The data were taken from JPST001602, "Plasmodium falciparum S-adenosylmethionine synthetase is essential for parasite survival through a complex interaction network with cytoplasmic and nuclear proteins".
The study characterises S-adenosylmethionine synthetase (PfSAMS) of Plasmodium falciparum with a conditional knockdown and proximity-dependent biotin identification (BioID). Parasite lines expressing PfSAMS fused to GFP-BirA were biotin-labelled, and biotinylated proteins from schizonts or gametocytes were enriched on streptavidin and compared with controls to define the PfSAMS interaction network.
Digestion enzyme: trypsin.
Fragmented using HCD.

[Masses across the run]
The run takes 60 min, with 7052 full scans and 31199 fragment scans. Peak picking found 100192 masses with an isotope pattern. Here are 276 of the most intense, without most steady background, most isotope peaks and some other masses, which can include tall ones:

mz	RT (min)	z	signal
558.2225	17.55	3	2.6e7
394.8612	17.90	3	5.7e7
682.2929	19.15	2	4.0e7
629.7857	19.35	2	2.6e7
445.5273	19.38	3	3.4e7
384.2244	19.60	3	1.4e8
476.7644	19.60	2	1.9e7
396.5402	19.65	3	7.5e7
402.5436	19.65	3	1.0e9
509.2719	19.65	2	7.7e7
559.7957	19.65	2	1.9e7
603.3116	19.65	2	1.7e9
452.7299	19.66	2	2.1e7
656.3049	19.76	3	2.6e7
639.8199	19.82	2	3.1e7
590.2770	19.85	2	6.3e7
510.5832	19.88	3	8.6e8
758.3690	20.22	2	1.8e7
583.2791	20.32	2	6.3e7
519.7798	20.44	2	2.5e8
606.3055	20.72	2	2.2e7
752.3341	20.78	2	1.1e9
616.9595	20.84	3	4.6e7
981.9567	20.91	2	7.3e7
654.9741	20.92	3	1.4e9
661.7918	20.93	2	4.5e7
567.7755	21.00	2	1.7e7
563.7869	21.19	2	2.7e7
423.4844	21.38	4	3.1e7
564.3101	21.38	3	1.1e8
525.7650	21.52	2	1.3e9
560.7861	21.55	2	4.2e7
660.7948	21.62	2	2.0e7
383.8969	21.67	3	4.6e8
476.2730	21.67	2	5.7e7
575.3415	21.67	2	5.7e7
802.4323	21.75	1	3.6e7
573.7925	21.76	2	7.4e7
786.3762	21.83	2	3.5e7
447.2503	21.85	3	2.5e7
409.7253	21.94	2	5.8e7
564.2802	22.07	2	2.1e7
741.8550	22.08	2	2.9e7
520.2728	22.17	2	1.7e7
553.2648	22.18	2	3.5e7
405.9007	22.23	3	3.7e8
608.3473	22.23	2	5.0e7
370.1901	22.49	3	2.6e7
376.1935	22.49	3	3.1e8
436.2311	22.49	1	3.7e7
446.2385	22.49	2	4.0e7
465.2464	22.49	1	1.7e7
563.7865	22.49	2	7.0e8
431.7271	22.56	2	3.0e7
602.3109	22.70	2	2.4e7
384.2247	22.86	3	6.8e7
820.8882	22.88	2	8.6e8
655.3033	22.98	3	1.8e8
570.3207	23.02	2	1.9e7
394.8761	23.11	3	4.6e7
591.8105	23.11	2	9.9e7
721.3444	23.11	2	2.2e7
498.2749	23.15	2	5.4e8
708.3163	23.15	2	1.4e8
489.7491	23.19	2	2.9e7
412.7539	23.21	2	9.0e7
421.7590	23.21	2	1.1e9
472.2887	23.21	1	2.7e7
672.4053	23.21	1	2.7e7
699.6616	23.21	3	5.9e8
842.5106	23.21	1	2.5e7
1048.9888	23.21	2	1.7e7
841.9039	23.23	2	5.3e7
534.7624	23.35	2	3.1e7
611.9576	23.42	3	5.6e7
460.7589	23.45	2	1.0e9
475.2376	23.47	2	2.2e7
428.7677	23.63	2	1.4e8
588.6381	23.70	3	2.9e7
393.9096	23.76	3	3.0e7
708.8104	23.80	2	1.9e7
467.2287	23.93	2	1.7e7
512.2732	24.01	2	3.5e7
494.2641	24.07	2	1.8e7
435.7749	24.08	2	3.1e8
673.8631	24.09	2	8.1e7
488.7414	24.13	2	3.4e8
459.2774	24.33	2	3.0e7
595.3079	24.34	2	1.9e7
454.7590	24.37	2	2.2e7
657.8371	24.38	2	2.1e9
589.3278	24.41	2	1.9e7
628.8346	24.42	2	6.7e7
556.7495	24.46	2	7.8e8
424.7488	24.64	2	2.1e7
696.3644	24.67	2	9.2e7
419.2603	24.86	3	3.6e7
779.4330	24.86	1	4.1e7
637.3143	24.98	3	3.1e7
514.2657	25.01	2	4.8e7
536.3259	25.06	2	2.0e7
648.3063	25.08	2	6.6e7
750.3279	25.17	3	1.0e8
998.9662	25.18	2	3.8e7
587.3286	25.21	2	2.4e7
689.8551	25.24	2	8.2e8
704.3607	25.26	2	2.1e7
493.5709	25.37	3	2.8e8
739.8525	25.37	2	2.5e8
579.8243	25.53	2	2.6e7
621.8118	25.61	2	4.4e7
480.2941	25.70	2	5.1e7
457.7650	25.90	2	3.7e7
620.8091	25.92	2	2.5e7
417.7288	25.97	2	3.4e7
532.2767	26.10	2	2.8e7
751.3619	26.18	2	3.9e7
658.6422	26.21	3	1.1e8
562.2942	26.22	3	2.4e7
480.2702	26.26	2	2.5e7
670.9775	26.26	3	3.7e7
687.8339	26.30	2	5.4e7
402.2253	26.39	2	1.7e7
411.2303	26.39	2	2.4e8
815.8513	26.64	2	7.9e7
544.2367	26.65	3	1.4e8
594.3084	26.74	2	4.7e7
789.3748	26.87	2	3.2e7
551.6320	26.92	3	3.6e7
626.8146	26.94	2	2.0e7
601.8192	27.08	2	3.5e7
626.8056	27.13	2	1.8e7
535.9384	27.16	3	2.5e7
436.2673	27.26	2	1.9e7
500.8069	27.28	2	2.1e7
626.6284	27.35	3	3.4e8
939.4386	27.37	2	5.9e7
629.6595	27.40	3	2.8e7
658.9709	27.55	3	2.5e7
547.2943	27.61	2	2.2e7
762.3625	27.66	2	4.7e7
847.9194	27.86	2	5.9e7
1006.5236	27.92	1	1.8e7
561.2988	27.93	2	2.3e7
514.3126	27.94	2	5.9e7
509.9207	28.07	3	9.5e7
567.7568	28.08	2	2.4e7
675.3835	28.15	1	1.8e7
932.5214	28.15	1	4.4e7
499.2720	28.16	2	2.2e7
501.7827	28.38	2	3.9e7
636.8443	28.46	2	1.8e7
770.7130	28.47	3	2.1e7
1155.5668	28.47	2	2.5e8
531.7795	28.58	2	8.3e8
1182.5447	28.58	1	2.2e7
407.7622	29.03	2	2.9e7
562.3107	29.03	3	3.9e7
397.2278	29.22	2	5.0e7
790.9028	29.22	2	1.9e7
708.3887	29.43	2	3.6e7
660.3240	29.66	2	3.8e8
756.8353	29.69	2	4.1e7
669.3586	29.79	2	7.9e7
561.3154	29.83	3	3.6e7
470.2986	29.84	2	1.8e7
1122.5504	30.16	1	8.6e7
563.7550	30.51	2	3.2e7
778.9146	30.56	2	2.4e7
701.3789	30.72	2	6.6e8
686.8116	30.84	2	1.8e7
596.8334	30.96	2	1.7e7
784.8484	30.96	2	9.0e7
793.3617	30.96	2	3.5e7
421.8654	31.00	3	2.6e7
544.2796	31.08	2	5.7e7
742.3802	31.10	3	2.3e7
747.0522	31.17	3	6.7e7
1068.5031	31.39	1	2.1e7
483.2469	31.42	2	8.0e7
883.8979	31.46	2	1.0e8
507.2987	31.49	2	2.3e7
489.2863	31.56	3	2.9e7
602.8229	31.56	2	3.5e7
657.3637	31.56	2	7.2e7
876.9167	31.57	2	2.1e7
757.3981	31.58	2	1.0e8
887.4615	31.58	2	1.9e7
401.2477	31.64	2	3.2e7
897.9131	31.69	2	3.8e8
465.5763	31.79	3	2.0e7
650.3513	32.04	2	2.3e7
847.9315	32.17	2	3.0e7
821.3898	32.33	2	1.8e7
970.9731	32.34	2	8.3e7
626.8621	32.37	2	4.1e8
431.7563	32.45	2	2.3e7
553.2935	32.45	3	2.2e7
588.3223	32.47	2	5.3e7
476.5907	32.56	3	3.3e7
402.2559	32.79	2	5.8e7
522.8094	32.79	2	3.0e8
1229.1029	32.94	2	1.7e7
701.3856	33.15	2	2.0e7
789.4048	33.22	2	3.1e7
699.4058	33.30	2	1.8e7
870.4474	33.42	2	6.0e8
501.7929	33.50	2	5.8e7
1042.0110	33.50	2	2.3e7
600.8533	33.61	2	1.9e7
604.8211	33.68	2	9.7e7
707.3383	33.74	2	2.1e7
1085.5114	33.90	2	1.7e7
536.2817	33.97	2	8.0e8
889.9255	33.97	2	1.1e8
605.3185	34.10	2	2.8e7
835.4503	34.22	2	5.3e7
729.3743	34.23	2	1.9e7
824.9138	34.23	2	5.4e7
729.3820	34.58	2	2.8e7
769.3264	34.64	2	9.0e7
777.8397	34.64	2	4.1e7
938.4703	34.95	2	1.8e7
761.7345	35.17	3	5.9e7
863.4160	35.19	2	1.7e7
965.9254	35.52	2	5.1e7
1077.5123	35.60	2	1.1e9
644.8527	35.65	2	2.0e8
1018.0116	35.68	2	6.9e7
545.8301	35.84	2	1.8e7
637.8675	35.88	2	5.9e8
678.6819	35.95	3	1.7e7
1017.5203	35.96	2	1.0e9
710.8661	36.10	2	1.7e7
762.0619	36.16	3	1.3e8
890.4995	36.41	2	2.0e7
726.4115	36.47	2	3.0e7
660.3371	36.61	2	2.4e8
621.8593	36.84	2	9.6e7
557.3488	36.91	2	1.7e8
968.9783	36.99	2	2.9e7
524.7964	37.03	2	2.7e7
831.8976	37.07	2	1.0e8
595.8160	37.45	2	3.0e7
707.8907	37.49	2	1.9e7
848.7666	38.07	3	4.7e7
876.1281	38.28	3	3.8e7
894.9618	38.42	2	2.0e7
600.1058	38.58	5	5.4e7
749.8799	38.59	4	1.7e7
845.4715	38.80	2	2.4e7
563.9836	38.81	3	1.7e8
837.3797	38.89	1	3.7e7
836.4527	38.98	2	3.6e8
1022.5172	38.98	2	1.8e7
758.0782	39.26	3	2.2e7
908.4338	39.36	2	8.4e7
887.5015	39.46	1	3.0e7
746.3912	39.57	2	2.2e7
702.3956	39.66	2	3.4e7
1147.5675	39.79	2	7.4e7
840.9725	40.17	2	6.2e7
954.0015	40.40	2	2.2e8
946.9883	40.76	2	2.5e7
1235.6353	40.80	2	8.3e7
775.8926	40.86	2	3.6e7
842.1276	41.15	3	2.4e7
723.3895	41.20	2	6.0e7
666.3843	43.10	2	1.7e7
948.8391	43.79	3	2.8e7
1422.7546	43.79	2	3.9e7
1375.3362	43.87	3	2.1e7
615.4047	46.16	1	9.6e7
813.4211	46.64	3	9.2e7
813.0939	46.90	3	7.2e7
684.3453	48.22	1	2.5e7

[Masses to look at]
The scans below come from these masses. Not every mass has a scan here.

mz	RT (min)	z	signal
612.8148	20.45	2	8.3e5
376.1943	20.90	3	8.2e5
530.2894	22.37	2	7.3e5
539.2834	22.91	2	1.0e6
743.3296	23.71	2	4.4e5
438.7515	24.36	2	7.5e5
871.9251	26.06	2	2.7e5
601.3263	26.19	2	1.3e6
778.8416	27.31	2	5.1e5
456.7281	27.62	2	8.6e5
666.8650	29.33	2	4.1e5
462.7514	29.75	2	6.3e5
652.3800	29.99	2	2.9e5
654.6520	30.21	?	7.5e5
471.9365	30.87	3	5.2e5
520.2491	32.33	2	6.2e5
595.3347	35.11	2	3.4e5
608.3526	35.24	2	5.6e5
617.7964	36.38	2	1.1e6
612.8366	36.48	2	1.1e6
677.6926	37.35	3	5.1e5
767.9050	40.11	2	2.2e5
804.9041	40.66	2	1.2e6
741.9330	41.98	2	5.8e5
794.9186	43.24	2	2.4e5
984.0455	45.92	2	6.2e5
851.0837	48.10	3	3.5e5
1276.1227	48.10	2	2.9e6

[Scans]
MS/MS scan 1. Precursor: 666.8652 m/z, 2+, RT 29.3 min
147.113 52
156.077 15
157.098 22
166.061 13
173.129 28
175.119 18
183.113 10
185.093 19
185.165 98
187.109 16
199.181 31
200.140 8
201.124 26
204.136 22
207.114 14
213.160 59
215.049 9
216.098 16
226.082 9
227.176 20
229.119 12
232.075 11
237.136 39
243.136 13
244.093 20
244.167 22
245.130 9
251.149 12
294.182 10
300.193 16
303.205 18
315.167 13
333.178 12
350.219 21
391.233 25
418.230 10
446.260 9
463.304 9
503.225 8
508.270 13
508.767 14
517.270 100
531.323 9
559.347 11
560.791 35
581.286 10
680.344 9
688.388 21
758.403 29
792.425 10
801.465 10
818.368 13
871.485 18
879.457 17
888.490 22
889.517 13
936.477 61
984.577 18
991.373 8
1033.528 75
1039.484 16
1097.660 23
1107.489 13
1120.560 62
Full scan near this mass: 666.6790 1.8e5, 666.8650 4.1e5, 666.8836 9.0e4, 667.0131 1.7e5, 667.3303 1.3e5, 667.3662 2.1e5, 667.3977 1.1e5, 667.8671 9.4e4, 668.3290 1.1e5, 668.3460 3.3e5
Best match: IVSPGSNFIDGVK, 99%
Annotation:
* 147.11 = y1
* 157.10 = int GV
* 185.09 = int SP
* 185.17 = a2
* 187.11 = int VS
* 201.12 = int ID-CO
* 213.16 = b2
* 229.12 = int ID
* 300.19 = b3
* 303.21 = y3
* 418.23 = y4
* 503.23 = int PGSNF
* 508.27 = y10-H2O++
* 508.77 = y10-H2O++ isotope
* 517.27 = y10++
* 531.32 = y5
* 560.79 = y11++
* 792.43 = y7
* 879.46 = y8
* 936.48 = y9
* 1033.53 = y10
* 1120.56 = y11

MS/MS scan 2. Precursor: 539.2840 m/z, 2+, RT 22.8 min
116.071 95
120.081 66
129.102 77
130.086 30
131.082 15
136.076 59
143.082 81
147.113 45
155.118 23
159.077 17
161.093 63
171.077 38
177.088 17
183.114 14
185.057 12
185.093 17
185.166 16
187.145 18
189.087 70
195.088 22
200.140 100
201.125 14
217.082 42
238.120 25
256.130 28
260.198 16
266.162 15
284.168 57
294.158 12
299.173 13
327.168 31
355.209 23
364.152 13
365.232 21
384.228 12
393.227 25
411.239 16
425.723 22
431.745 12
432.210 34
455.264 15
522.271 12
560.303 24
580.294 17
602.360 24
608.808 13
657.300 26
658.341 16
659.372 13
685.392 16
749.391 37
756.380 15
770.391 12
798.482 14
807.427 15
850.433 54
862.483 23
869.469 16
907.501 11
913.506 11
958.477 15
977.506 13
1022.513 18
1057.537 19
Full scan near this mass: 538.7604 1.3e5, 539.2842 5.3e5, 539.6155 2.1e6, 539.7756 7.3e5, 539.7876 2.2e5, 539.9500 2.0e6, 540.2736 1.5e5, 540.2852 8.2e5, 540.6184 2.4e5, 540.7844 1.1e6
Best match: unknown

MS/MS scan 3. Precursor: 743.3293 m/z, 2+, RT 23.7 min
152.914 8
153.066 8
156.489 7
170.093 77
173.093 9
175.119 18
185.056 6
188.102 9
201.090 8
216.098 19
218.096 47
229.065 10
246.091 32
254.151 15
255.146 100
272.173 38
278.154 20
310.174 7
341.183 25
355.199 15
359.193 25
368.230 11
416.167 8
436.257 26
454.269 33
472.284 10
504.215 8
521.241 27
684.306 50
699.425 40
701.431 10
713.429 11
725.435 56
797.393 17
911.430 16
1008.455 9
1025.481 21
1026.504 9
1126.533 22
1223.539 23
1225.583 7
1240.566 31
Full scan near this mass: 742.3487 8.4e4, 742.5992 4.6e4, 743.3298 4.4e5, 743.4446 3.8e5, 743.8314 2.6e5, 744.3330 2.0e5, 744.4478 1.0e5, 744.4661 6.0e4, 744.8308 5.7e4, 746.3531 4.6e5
Best match: NMNTNNIYNEMK, 99%
Annotation:
* 218.10 = a2
* 229.07 = b2-NH3
* 246.09 = b2
* 278.15 = y2
* 504.22 = y4-NH3
* 521.24 = y4
* 684.31 = y5
* 797.39 = y6
* 911.43 = y7
* 1008.46 = y8-NH3
* 1025.48 = y8
* 1126.53 = y9
* 1223.54 = y10-NH3
* 1240.57 = y10

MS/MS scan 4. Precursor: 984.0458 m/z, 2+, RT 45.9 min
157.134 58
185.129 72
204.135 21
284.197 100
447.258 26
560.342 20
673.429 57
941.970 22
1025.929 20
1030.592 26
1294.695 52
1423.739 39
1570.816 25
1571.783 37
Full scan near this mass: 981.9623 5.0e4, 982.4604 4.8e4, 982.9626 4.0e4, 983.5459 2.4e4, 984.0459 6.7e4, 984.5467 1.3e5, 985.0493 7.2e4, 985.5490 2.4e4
Best match: AIVLFETYDEIILSGVGK, 99%
Annotation:
* 157.13 = a2
* 185.13 = b2
* 204.14 = y2
* 284.20 = b3
* 447.26 = y5
* 560.34 = y6
* 673.43 = y7
* 1030.59 = y10
* 1294.70 = y12
* 1423.74 = y13
* 1570.82 = y14

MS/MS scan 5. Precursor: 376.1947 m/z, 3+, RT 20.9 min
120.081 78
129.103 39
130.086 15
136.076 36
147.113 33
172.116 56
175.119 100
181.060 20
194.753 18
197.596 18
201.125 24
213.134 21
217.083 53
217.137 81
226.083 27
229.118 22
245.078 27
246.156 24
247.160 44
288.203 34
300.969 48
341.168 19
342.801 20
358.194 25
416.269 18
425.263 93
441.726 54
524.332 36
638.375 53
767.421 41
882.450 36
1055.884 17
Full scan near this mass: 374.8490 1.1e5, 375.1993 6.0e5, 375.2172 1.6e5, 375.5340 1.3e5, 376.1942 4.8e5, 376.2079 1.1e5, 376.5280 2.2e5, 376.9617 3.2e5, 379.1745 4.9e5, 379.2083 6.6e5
Best match: MIDENVHLR, 99%
Annotation:
* 175.12 = y1
* 201.13 = int ID-CO
* 213.13 = y3++
* 217.08 = int DE-CO
* 217.14 = a2
* 229.12 = int ID
* 245.08 = int DE
* 288.20 = y2
* 425.26 = y3
* 441.73 = y7++
* 524.33 = y4
* 638.38 = y5
* 767.42 = y6
* 882.45 = y7

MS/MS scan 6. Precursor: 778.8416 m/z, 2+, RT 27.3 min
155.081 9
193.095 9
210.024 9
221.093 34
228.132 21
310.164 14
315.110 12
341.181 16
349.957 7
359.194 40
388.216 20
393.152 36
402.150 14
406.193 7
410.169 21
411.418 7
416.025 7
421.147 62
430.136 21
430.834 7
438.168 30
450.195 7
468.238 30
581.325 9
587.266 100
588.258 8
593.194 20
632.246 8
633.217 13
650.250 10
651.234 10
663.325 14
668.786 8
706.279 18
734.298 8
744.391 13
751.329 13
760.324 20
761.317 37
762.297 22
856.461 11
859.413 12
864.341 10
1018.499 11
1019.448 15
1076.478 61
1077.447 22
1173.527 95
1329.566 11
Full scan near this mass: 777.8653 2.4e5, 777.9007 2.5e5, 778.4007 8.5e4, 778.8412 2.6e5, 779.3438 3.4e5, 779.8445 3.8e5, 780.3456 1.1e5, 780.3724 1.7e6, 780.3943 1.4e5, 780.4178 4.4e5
Best match: YGYPGC(+57.02)DYISAYK, 99%
Annotation:
* 193.10 = a2
* 221.09 = b2
* 315.11 = int PGC(+57.02)
* 430.14 = int PGC(+57.02)D
* 468.24 = y4
* 581.33 = y5
* 587.27 = y10++
* 668.79 = y11++
* 744.39 = y6
* 859.41 = y7
* 1019.45 = y8
* 1076.48 = y9
* 1173.53 = y10

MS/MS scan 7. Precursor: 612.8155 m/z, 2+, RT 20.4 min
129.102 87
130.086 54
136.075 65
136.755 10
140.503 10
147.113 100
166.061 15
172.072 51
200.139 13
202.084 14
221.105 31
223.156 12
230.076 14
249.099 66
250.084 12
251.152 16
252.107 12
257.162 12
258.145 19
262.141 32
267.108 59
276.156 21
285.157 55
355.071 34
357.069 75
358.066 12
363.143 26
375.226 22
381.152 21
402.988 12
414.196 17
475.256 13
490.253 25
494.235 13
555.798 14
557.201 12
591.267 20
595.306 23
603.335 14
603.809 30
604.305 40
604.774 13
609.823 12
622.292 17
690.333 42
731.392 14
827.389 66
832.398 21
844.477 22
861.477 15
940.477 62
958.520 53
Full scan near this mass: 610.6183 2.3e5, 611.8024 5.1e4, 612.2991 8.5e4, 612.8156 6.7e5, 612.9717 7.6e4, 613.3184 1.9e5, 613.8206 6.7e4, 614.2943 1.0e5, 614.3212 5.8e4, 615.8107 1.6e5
Best match: EHNLQIDVEK, 99%
Annotation:
* 129.10 = y1-H2O
* 130.09 = y1-NH3
* 147.11 = y1
* 249.10 = b2-H2O
* 252.11 = int HN
* 258.15 = y2-H2O
* 267.11 = b2
* 276.16 = y2
* 363.14 = b3-H2O
* 375.23 = y3
* 381.15 = b3
* 490.25 = y4
* 494.24 = b4
* 603.34 = y5
* 603.81 = parent-H2O++
* 604.31 = parent-NH3++
* 622.29 = b5
* 731.39 = y6
* 832.40 = b7-H2O
* 844.48 = y7
* 958.52 = y8

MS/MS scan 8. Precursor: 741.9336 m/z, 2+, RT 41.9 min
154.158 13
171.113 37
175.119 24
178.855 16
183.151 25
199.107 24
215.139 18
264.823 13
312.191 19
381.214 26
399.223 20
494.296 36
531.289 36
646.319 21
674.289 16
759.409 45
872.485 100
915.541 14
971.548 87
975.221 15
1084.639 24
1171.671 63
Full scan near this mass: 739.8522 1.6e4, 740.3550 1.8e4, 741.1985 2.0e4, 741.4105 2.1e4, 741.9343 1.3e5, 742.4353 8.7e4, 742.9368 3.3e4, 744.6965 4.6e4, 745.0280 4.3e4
Best match: TPLSLVILDNIER, 99%
Annotation:
* 171.11 = a2
* 175.12 = y1
* 199.11 = b2
* 312.19 = b3
* 381.21 = b4-H2O
* 399.22 = b4
* 494.30 = b5-H2O
* 531.29 = y4
* 646.32 = y5
* 759.41 = y6
* 872.49 = y7
* 971.55 = y8
* 1084.64 = y9
* 1171.67 = y10

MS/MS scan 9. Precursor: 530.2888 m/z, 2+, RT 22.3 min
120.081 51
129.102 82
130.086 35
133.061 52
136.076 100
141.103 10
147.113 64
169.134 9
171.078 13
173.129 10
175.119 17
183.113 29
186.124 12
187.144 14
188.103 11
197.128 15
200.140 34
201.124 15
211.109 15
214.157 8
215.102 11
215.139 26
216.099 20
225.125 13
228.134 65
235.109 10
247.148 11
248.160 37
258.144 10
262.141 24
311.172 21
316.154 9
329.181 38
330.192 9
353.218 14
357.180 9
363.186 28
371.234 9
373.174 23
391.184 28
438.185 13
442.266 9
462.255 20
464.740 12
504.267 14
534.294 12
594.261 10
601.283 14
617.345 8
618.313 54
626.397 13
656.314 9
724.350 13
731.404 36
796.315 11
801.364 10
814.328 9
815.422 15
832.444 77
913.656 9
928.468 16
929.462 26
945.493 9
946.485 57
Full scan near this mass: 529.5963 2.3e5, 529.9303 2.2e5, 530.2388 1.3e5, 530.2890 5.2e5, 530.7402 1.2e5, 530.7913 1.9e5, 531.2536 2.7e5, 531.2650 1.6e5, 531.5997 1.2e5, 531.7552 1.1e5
Best match: INTINIEDK, 99%
Annotation:
* 129.10 = y1-H2O
* 130.09 = y1-NH3
* 147.11 = y1
* 187.14 = int TI-CO
* 188.10 = int NT-CO
* 197.13 = int TI-H2O
* 200.14 = a2
* 211.11 = b2-NH3
* 215.14 = int TI
* 216.10 = int NT
* 228.13 = b2
* 262.14 = y2
* 311.17 = b3-H2O
* 329.18 = b3
* 357.18 = int NIE
* 373.17 = y3-H2O
* 391.18 = y3
* 442.27 = b4
* 464.74 = y8-H2O++
* 504.27 = y4
* 601.28 = y5-NH3
* 618.31 = y5
* 731.40 = y6
* 815.42 = y7-NH3
* 832.44 = y7
* 928.47 = y8-H2O
* 929.46 = y8-NH3
* 946.49 = y8

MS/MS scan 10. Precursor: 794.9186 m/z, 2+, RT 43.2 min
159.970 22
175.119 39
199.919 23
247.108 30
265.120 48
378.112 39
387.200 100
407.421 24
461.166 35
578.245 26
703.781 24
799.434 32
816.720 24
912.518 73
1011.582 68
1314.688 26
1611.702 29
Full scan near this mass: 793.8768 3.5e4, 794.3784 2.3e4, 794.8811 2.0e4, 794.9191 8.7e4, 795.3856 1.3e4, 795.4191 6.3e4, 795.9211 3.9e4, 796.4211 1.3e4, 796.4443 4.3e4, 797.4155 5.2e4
Best match: EYADVVIAILDPDR, 90%
Annotation:
* 175.12 = y1
* 265.12 = a2
* 387.20 = y3
* 461.17 = b4-H2O
* 578.25 = b5
* 799.43 = y7
* 912.52 = y8
* 1011.58 = y9

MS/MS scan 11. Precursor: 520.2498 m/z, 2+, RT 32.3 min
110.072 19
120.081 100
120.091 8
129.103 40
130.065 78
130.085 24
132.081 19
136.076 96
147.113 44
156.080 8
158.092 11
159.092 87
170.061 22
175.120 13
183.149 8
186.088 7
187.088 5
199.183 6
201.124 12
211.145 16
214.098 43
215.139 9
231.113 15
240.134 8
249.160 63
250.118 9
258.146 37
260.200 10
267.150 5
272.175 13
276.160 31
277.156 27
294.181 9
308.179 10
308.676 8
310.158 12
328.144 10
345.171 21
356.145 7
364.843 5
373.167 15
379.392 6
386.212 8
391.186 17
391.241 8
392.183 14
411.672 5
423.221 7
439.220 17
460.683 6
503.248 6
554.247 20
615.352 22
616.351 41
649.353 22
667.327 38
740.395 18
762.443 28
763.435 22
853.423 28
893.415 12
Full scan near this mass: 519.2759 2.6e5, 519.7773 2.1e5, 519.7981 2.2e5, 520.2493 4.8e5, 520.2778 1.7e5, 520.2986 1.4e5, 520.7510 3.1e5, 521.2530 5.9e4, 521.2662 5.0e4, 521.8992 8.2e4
Best match: WWLYDEK, 99%
Annotation:
* 129.10 = y1-H2O
* 130.09 = y1-NH3
* 136.08 = Y immonium
* 147.11 = y1
* 159.09 = W immonium
* 258.15 = y2-H2O
* 276.16 = y2
* 345.17 = a2
* 373.17 = b2
* 391.19 = y3
* 392.18 = int LYD
* 554.25 = y4
* 667.33 = y5
* 853.42 = y6

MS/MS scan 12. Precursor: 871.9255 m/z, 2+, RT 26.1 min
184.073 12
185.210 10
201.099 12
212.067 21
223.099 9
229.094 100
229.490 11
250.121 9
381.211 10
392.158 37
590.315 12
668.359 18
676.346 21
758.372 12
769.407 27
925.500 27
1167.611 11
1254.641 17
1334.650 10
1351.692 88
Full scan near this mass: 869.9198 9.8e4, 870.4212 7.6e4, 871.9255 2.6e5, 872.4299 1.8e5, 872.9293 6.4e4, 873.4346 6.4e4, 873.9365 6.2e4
Best match: NNYPSNQGVTSLSFSK, 99%
Annotation:
* 201.10 = a2
* 212.07 = b2-NH3
* 229.09 = b2
* 381.21 = y3
* 392.16 = b3
* 668.36 = y6
* 676.35 = y13++
* 769.41 = y7
* 925.50 = y9
* 1167.61 = y11
* 1254.64 = y12
* 1334.65 = y13-NH3
* 1351.69 = y13

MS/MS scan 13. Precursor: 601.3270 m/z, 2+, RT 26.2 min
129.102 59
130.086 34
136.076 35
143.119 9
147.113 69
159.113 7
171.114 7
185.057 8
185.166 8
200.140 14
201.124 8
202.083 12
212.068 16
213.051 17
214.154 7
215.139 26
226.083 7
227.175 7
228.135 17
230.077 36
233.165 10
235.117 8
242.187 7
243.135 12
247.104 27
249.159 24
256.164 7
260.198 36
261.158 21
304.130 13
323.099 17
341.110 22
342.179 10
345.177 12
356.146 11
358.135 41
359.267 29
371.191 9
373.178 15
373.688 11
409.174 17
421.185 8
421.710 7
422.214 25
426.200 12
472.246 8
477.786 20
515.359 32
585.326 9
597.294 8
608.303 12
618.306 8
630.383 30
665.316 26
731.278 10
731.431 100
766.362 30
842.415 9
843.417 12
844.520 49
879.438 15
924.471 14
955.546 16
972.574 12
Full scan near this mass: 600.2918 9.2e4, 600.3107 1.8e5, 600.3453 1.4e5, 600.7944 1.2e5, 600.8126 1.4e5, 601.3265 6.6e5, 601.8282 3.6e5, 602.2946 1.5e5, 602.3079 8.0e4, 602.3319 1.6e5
Best match: DNQLTDGVVIK, 99%
Annotation:
* 129.10 = y1-H2O
* 130.09 = y1-NH3
* 147.11 = y1
* 202.08 = a2
* 212.07 = b2-H2O
* 213.05 = b2-NH3
* 215.14 = int LT
* 230.08 = b2
* 242.19 = y2-H2O
* 256.16 = int GVV
* 260.20 = y2
* 341.11 = b3-NH3
* 358.14 = b3
* 359.27 = y3
* 371.19 = int DGVV
* 477.79 = y9-H2O++
* 515.36 = y5
* 630.38 = y6
* 731.43 = y7
* 844.52 = y8
* 955.55 = y9-NH3
* 972.57 = y9

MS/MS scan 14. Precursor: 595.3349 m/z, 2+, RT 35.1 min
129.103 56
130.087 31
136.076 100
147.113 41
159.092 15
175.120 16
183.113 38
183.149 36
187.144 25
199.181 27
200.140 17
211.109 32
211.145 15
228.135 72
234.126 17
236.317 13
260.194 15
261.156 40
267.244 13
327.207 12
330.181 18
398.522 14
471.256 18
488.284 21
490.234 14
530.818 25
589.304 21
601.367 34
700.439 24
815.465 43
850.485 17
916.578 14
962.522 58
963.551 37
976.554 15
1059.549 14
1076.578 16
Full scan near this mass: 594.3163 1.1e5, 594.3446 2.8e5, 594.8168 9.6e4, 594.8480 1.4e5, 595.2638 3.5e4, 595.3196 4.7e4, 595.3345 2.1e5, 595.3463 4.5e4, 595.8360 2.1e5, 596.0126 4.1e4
Best match: LNFDVLNINK, 99%
Annotation:
* 129.10 = y1-H2O
* 130.09 = y1-NH3
* 147.11 = y1
* 200.14 = a2
* 211.11 = b2-NH3
* 228.14 = b2
* 261.16 = y2
* 471.26 = y4-NH3
* 488.28 = y4
* 490.23 = b4
* 589.30 = b5
* 601.37 = y5
* 700.44 = y6
* 815.47 = y7
* 1059.55 = y9-NH3
* 1076.58 = y9

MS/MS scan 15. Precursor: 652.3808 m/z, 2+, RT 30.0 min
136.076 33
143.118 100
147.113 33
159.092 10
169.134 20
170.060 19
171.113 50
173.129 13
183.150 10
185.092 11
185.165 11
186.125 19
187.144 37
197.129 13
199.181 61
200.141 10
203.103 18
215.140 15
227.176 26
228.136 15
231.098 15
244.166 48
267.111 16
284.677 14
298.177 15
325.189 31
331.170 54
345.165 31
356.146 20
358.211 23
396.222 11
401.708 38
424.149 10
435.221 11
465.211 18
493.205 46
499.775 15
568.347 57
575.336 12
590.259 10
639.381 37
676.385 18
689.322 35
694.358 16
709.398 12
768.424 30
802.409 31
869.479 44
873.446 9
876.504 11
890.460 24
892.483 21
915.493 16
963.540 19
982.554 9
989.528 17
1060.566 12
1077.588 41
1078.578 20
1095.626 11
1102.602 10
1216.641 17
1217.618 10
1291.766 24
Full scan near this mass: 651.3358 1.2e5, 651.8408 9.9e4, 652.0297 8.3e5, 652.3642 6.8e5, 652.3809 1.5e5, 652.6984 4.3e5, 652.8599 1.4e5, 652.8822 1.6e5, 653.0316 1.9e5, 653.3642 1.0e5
Best match: LLNSSLTLSEVK, 99%
Annotation:
* 147.11 = y1
* 199.18 = a2
* 227.18 = b2
* 575.34 = y5
* 676.39 = y6
* 876.50 = y8
* 963.54 = y9
* 1060.57 = y10-NH3
* 1077.59 = y10
Another precursor seems to contribute: VAPEEHPVLLTEAPLNPK, charge 3, m/z 652.03; its peaks: b2 171.11, y2 244.17, y3 358.21, y5 568.35, y6 639.38, y7 768.42, y8 869.48, y9 982.55, y12 1291.77

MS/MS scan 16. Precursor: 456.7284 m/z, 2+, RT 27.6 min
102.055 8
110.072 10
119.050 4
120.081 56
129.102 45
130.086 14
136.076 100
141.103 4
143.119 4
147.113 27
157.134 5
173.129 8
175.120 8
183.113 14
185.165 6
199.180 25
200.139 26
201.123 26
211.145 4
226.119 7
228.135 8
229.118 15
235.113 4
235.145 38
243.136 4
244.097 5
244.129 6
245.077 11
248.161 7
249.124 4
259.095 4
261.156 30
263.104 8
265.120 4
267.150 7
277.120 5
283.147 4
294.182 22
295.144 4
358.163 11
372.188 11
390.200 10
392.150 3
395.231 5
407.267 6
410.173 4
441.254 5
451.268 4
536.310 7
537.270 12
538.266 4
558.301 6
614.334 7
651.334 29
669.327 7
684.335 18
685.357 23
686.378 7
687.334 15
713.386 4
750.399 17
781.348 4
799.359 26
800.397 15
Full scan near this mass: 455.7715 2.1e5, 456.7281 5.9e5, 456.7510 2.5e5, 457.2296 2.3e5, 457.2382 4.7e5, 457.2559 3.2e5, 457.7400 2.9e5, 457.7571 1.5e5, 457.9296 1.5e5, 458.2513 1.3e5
Best match: IDFFENK, 99%
Annotation:
* 102.06 = E immonium
* 120.08 = F immonium
* 129.10 = y1-H2O
* 130.09 = y1-NH3
* 147.11 = y1
* 201.12 = a2
* 229.12 = b2
* 244.13 = y2-NH3
* 261.16 = y2
* 372.19 = y3-H2O
* 390.20 = y3
* 410.17 = int DFF
* 537.27 = y4
* 684.34 = y5
* 781.35 = y6-H2O
* 799.36 = y6

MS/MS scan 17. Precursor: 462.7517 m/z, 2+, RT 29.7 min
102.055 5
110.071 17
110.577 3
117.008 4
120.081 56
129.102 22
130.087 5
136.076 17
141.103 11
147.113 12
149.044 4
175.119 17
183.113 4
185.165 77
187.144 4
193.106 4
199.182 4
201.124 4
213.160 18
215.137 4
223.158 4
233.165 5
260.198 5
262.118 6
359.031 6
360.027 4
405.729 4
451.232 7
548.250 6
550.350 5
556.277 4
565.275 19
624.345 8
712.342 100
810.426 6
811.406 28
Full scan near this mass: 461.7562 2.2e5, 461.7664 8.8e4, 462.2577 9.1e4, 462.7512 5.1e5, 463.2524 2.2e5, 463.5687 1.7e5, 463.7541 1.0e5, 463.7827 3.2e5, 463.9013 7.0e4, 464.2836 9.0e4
Best match: IVFNFER, 99%
Annotation:
* 102.06 = E immonium
* 120.08 = F immonium
* 175.12 = y1
* 185.17 = a2
* 213.16 = b2
* 262.12 = int FN
* 451.23 = y3
* 548.25 = y4-NH3
* 565.28 = y4
* 712.34 = y5
* 811.41 = y6

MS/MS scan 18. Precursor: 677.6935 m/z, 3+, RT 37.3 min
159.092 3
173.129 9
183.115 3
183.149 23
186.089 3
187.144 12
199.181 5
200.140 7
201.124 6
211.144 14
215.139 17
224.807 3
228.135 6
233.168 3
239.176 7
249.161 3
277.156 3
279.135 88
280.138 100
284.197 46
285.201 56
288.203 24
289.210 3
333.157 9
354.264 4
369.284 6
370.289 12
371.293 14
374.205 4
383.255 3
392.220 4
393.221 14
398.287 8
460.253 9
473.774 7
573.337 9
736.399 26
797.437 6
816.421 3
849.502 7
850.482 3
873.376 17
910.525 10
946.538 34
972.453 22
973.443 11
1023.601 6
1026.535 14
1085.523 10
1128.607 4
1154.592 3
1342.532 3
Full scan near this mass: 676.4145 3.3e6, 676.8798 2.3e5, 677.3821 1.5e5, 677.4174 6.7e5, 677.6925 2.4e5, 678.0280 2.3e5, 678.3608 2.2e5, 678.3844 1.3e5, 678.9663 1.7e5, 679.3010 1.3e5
Best match: IYNHDTEVLPIYLGDLR, 99%
Annotation:
* 249.16 = a2
* 277.16 = b2
* 288.20 = y2
* 460.25 = y4
* 473.77 = y8++
* 573.34 = y5
* 736.40 = y6
* 873.38 = b7
* 946.54 = y8
* 972.45 = b8
* 1085.52 = b9

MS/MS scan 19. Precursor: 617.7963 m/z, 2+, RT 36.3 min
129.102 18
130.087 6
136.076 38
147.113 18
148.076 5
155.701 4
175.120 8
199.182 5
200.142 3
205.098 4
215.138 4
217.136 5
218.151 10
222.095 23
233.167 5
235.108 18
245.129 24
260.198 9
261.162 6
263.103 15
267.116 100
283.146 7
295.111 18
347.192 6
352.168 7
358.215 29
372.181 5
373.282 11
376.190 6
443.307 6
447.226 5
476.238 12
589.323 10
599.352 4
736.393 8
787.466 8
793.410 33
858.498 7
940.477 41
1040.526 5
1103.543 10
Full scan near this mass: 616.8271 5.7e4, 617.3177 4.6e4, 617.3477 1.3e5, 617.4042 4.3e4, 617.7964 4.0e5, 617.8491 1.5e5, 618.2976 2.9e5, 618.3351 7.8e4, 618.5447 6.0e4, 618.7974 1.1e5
Best match: MYFGFLEEAK, 99%
Annotation:
* 129.10 = y1-H2O
* 130.09 = y1-NH3
* 136.08 = Y immonium
* 147.11 = y1
* 200.14 = y2-H2O
* 205.10 = int FG
* 218.15 = y2
* 233.17 = int FL-CO
* 261.16 = int FL
* 267.12 = a2
* 295.11 = b2
* 347.19 = y3
* 352.17 = int FGF
* 447.23 = int GFLE
* 476.24 = y4
* 589.32 = y5
* 736.39 = y6
* 793.41 = y7
* 940.48 = y8
* 1103.54 = y9

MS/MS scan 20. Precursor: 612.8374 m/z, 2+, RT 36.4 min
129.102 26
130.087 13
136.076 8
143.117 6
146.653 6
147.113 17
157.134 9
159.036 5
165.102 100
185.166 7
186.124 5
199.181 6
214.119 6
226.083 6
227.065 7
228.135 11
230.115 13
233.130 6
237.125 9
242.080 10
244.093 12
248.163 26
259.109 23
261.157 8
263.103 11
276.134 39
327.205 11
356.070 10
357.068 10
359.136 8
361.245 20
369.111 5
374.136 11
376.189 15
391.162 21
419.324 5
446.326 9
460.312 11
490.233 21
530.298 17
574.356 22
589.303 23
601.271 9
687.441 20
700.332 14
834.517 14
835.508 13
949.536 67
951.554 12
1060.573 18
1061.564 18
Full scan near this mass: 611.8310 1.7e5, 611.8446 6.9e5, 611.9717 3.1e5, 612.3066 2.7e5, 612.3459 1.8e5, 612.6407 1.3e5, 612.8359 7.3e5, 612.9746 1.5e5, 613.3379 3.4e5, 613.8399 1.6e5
Best match: FQDFLNVITK, 99%
Annotation:
* 129.10 = y1-H2O
* 130.09 = y1-NH3
* 147.11 = y1
* 186.12 = int NV-CO
* 214.12 = int NV
* 228.14 = int LN
* 244.09 = int QD
* 248.16 = y2
* 259.11 = b2-NH3
* 263.10 = int DF
* 276.13 = b2
* 327.21 = int LNV
* 361.25 = y3
* 374.14 = b3-NH3
* 376.19 = int DFL
* 391.16 = b3
* 460.31 = y4
* 490.23 = int DFLN
* 530.30 = y9-H2O++
* 574.36 = y5
* 687.44 = y6
* 834.52 = y7
* 949.54 = y8
* 1060.57 = y9-NH3

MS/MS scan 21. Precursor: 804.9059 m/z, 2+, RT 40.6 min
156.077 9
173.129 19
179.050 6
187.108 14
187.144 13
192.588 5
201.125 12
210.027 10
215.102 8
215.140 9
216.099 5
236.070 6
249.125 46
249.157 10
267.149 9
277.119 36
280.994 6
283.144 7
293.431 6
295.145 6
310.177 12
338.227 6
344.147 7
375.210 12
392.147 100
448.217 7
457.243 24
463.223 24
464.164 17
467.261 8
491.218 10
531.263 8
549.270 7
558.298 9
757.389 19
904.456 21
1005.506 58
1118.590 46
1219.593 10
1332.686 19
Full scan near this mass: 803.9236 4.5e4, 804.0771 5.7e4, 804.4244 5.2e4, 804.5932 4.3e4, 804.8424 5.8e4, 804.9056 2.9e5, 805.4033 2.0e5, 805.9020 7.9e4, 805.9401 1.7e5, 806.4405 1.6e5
Best match: FEDVLTFSNVFYK, 99%
Annotation:
* 187.11 = int DV-CO
* 187.14 = int LT-CO
* 215.10 = int DV
* 215.14 = int LT
* 249.13 = a2
* 277.12 = b2
* 310.18 = y2
* 344.15 = int EDV
* 392.15 = b3
* 448.22 = int FSNV
* 457.24 = y3
* 463.22 = a4
* 491.22 = b4
* 757.39 = y6
* 904.46 = y7
* 1005.51 = y8
* 1118.59 = y9
* 1332.69 = y11

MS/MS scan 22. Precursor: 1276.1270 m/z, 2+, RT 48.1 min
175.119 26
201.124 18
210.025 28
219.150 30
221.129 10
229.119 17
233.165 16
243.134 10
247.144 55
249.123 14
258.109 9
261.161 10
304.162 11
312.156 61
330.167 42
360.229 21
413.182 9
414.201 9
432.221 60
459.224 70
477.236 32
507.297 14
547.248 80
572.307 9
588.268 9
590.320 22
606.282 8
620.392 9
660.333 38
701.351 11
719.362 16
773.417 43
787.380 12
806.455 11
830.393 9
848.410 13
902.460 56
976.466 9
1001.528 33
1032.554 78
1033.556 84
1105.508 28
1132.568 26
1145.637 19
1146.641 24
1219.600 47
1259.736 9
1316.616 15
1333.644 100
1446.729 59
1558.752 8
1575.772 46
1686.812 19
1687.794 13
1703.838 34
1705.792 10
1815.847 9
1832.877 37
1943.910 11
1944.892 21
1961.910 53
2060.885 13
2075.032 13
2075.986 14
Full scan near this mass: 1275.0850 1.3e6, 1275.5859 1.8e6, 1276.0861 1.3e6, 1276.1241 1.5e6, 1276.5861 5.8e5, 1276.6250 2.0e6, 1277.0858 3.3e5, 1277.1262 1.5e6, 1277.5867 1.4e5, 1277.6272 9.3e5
Best match: DLTFIEEQEINSMVELIDQER, 90%
Annotation:
* 175.12 = y1
* 201.12 = a2
* 221.13 = int TF-CO
* 229.12 = b2
* 233.17 = int FI-CO
* 243.13 = int IE
* 249.12 = int TF
* 258.11 = int EQ
* 261.16 = int FI
* 304.16 = y2
* 312.16 = b3-H2O
* 330.17 = b3
* 432.22 = y3
* 459.22 = b4-H2O
* 477.24 = b4
* 547.25 = y4
* 572.31 = b5-H2O
* 590.32 = b5
* 660.33 = y5
* 701.35 = b6-H2O
* 719.36 = b6
* 773.42 = y6
* 830.39 = b7-H2O
* 848.41 = b7
* 902.46 = y7
* 976.47 = b8
* 1001.53 = y8
* 1105.51 = b9
* 1132.57 = y9
* 1219.60 = y10
* 1316.62 = y11-NH3
* 1333.64 = y11
* 1446.73 = y12
* 1558.75 = y13-NH3
* 1575.77 = y13
* 1686.81 = y14-NH3
* 1703.84 = y14
* 1815.85 = y15-NH3
* 1832.88 = y15
* 1943.91 = y16-H2O
* 1944.89 = y16-NH3
* 1961.91 = y16

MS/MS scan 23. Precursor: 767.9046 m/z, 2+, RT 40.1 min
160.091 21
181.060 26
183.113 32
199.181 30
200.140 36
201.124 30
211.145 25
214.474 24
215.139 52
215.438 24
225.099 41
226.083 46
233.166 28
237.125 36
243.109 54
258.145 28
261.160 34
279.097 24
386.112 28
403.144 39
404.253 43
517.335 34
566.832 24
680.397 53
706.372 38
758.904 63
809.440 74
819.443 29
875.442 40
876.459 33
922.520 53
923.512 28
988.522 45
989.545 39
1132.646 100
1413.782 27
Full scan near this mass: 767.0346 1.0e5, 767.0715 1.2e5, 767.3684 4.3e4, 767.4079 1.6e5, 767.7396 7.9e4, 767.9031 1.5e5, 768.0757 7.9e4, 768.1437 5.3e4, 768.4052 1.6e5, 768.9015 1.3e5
Best match: QNC(+57.02)PLLEYIGSLK, 99%
Annotation:
* 183.11 = int SL-H2O
* 201.12 = int SL
* 211.15 = int PL
* 225.10 = b2-H2O
* 226.08 = b2-NH3
* 243.11 = b2
* 258.15 = int IGS
* 386.11 = b3-NH3
* 403.14 = b3
* 404.25 = y4
* 517.34 = y5
* 566.83 = y10++
* 680.40 = y6
* 758.90 = parent-H2O++
* 809.44 = y7
* 922.52 = y8
* 1132.65 = y10

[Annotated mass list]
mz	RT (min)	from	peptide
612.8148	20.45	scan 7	EHNLQIDVEK
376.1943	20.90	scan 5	MIDENVHLR
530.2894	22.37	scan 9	INTINIEDK
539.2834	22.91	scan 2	unlabelled
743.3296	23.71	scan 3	NMNTNNIYNEMK
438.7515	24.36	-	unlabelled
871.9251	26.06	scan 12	NNYPSNQGVTSLSFSK
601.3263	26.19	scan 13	DNQLTDGVVIK
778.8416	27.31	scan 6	YGYPGC(+57.02)DYISAYK
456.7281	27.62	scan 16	IDFFENK
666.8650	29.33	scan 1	IVSPGSNFIDGVK
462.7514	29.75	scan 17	IVFNFER
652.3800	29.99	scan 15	LLNSSLTLSEVK
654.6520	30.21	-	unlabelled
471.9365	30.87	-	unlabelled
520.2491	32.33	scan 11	WWLYDEK
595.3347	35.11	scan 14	LNFDVLNINK
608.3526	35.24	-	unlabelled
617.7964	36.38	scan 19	MYFGFLEEAK
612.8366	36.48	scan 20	FQDFLNVITK
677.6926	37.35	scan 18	IYNHDTEVLPIYLGDLR
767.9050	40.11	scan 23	QNC(+57.02)PLLEYIGSLK
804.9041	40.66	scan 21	FEDVLTFSNVFYK
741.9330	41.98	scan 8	TPLSLVILDNIER
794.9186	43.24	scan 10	EYADVVIAILDPDR
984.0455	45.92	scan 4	AIVLFETYDEIILSGVGK
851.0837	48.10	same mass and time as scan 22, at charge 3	DLTFIEEQEINSMVELIDQER
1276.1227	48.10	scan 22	DLTFIEEQEINSMVELIDQER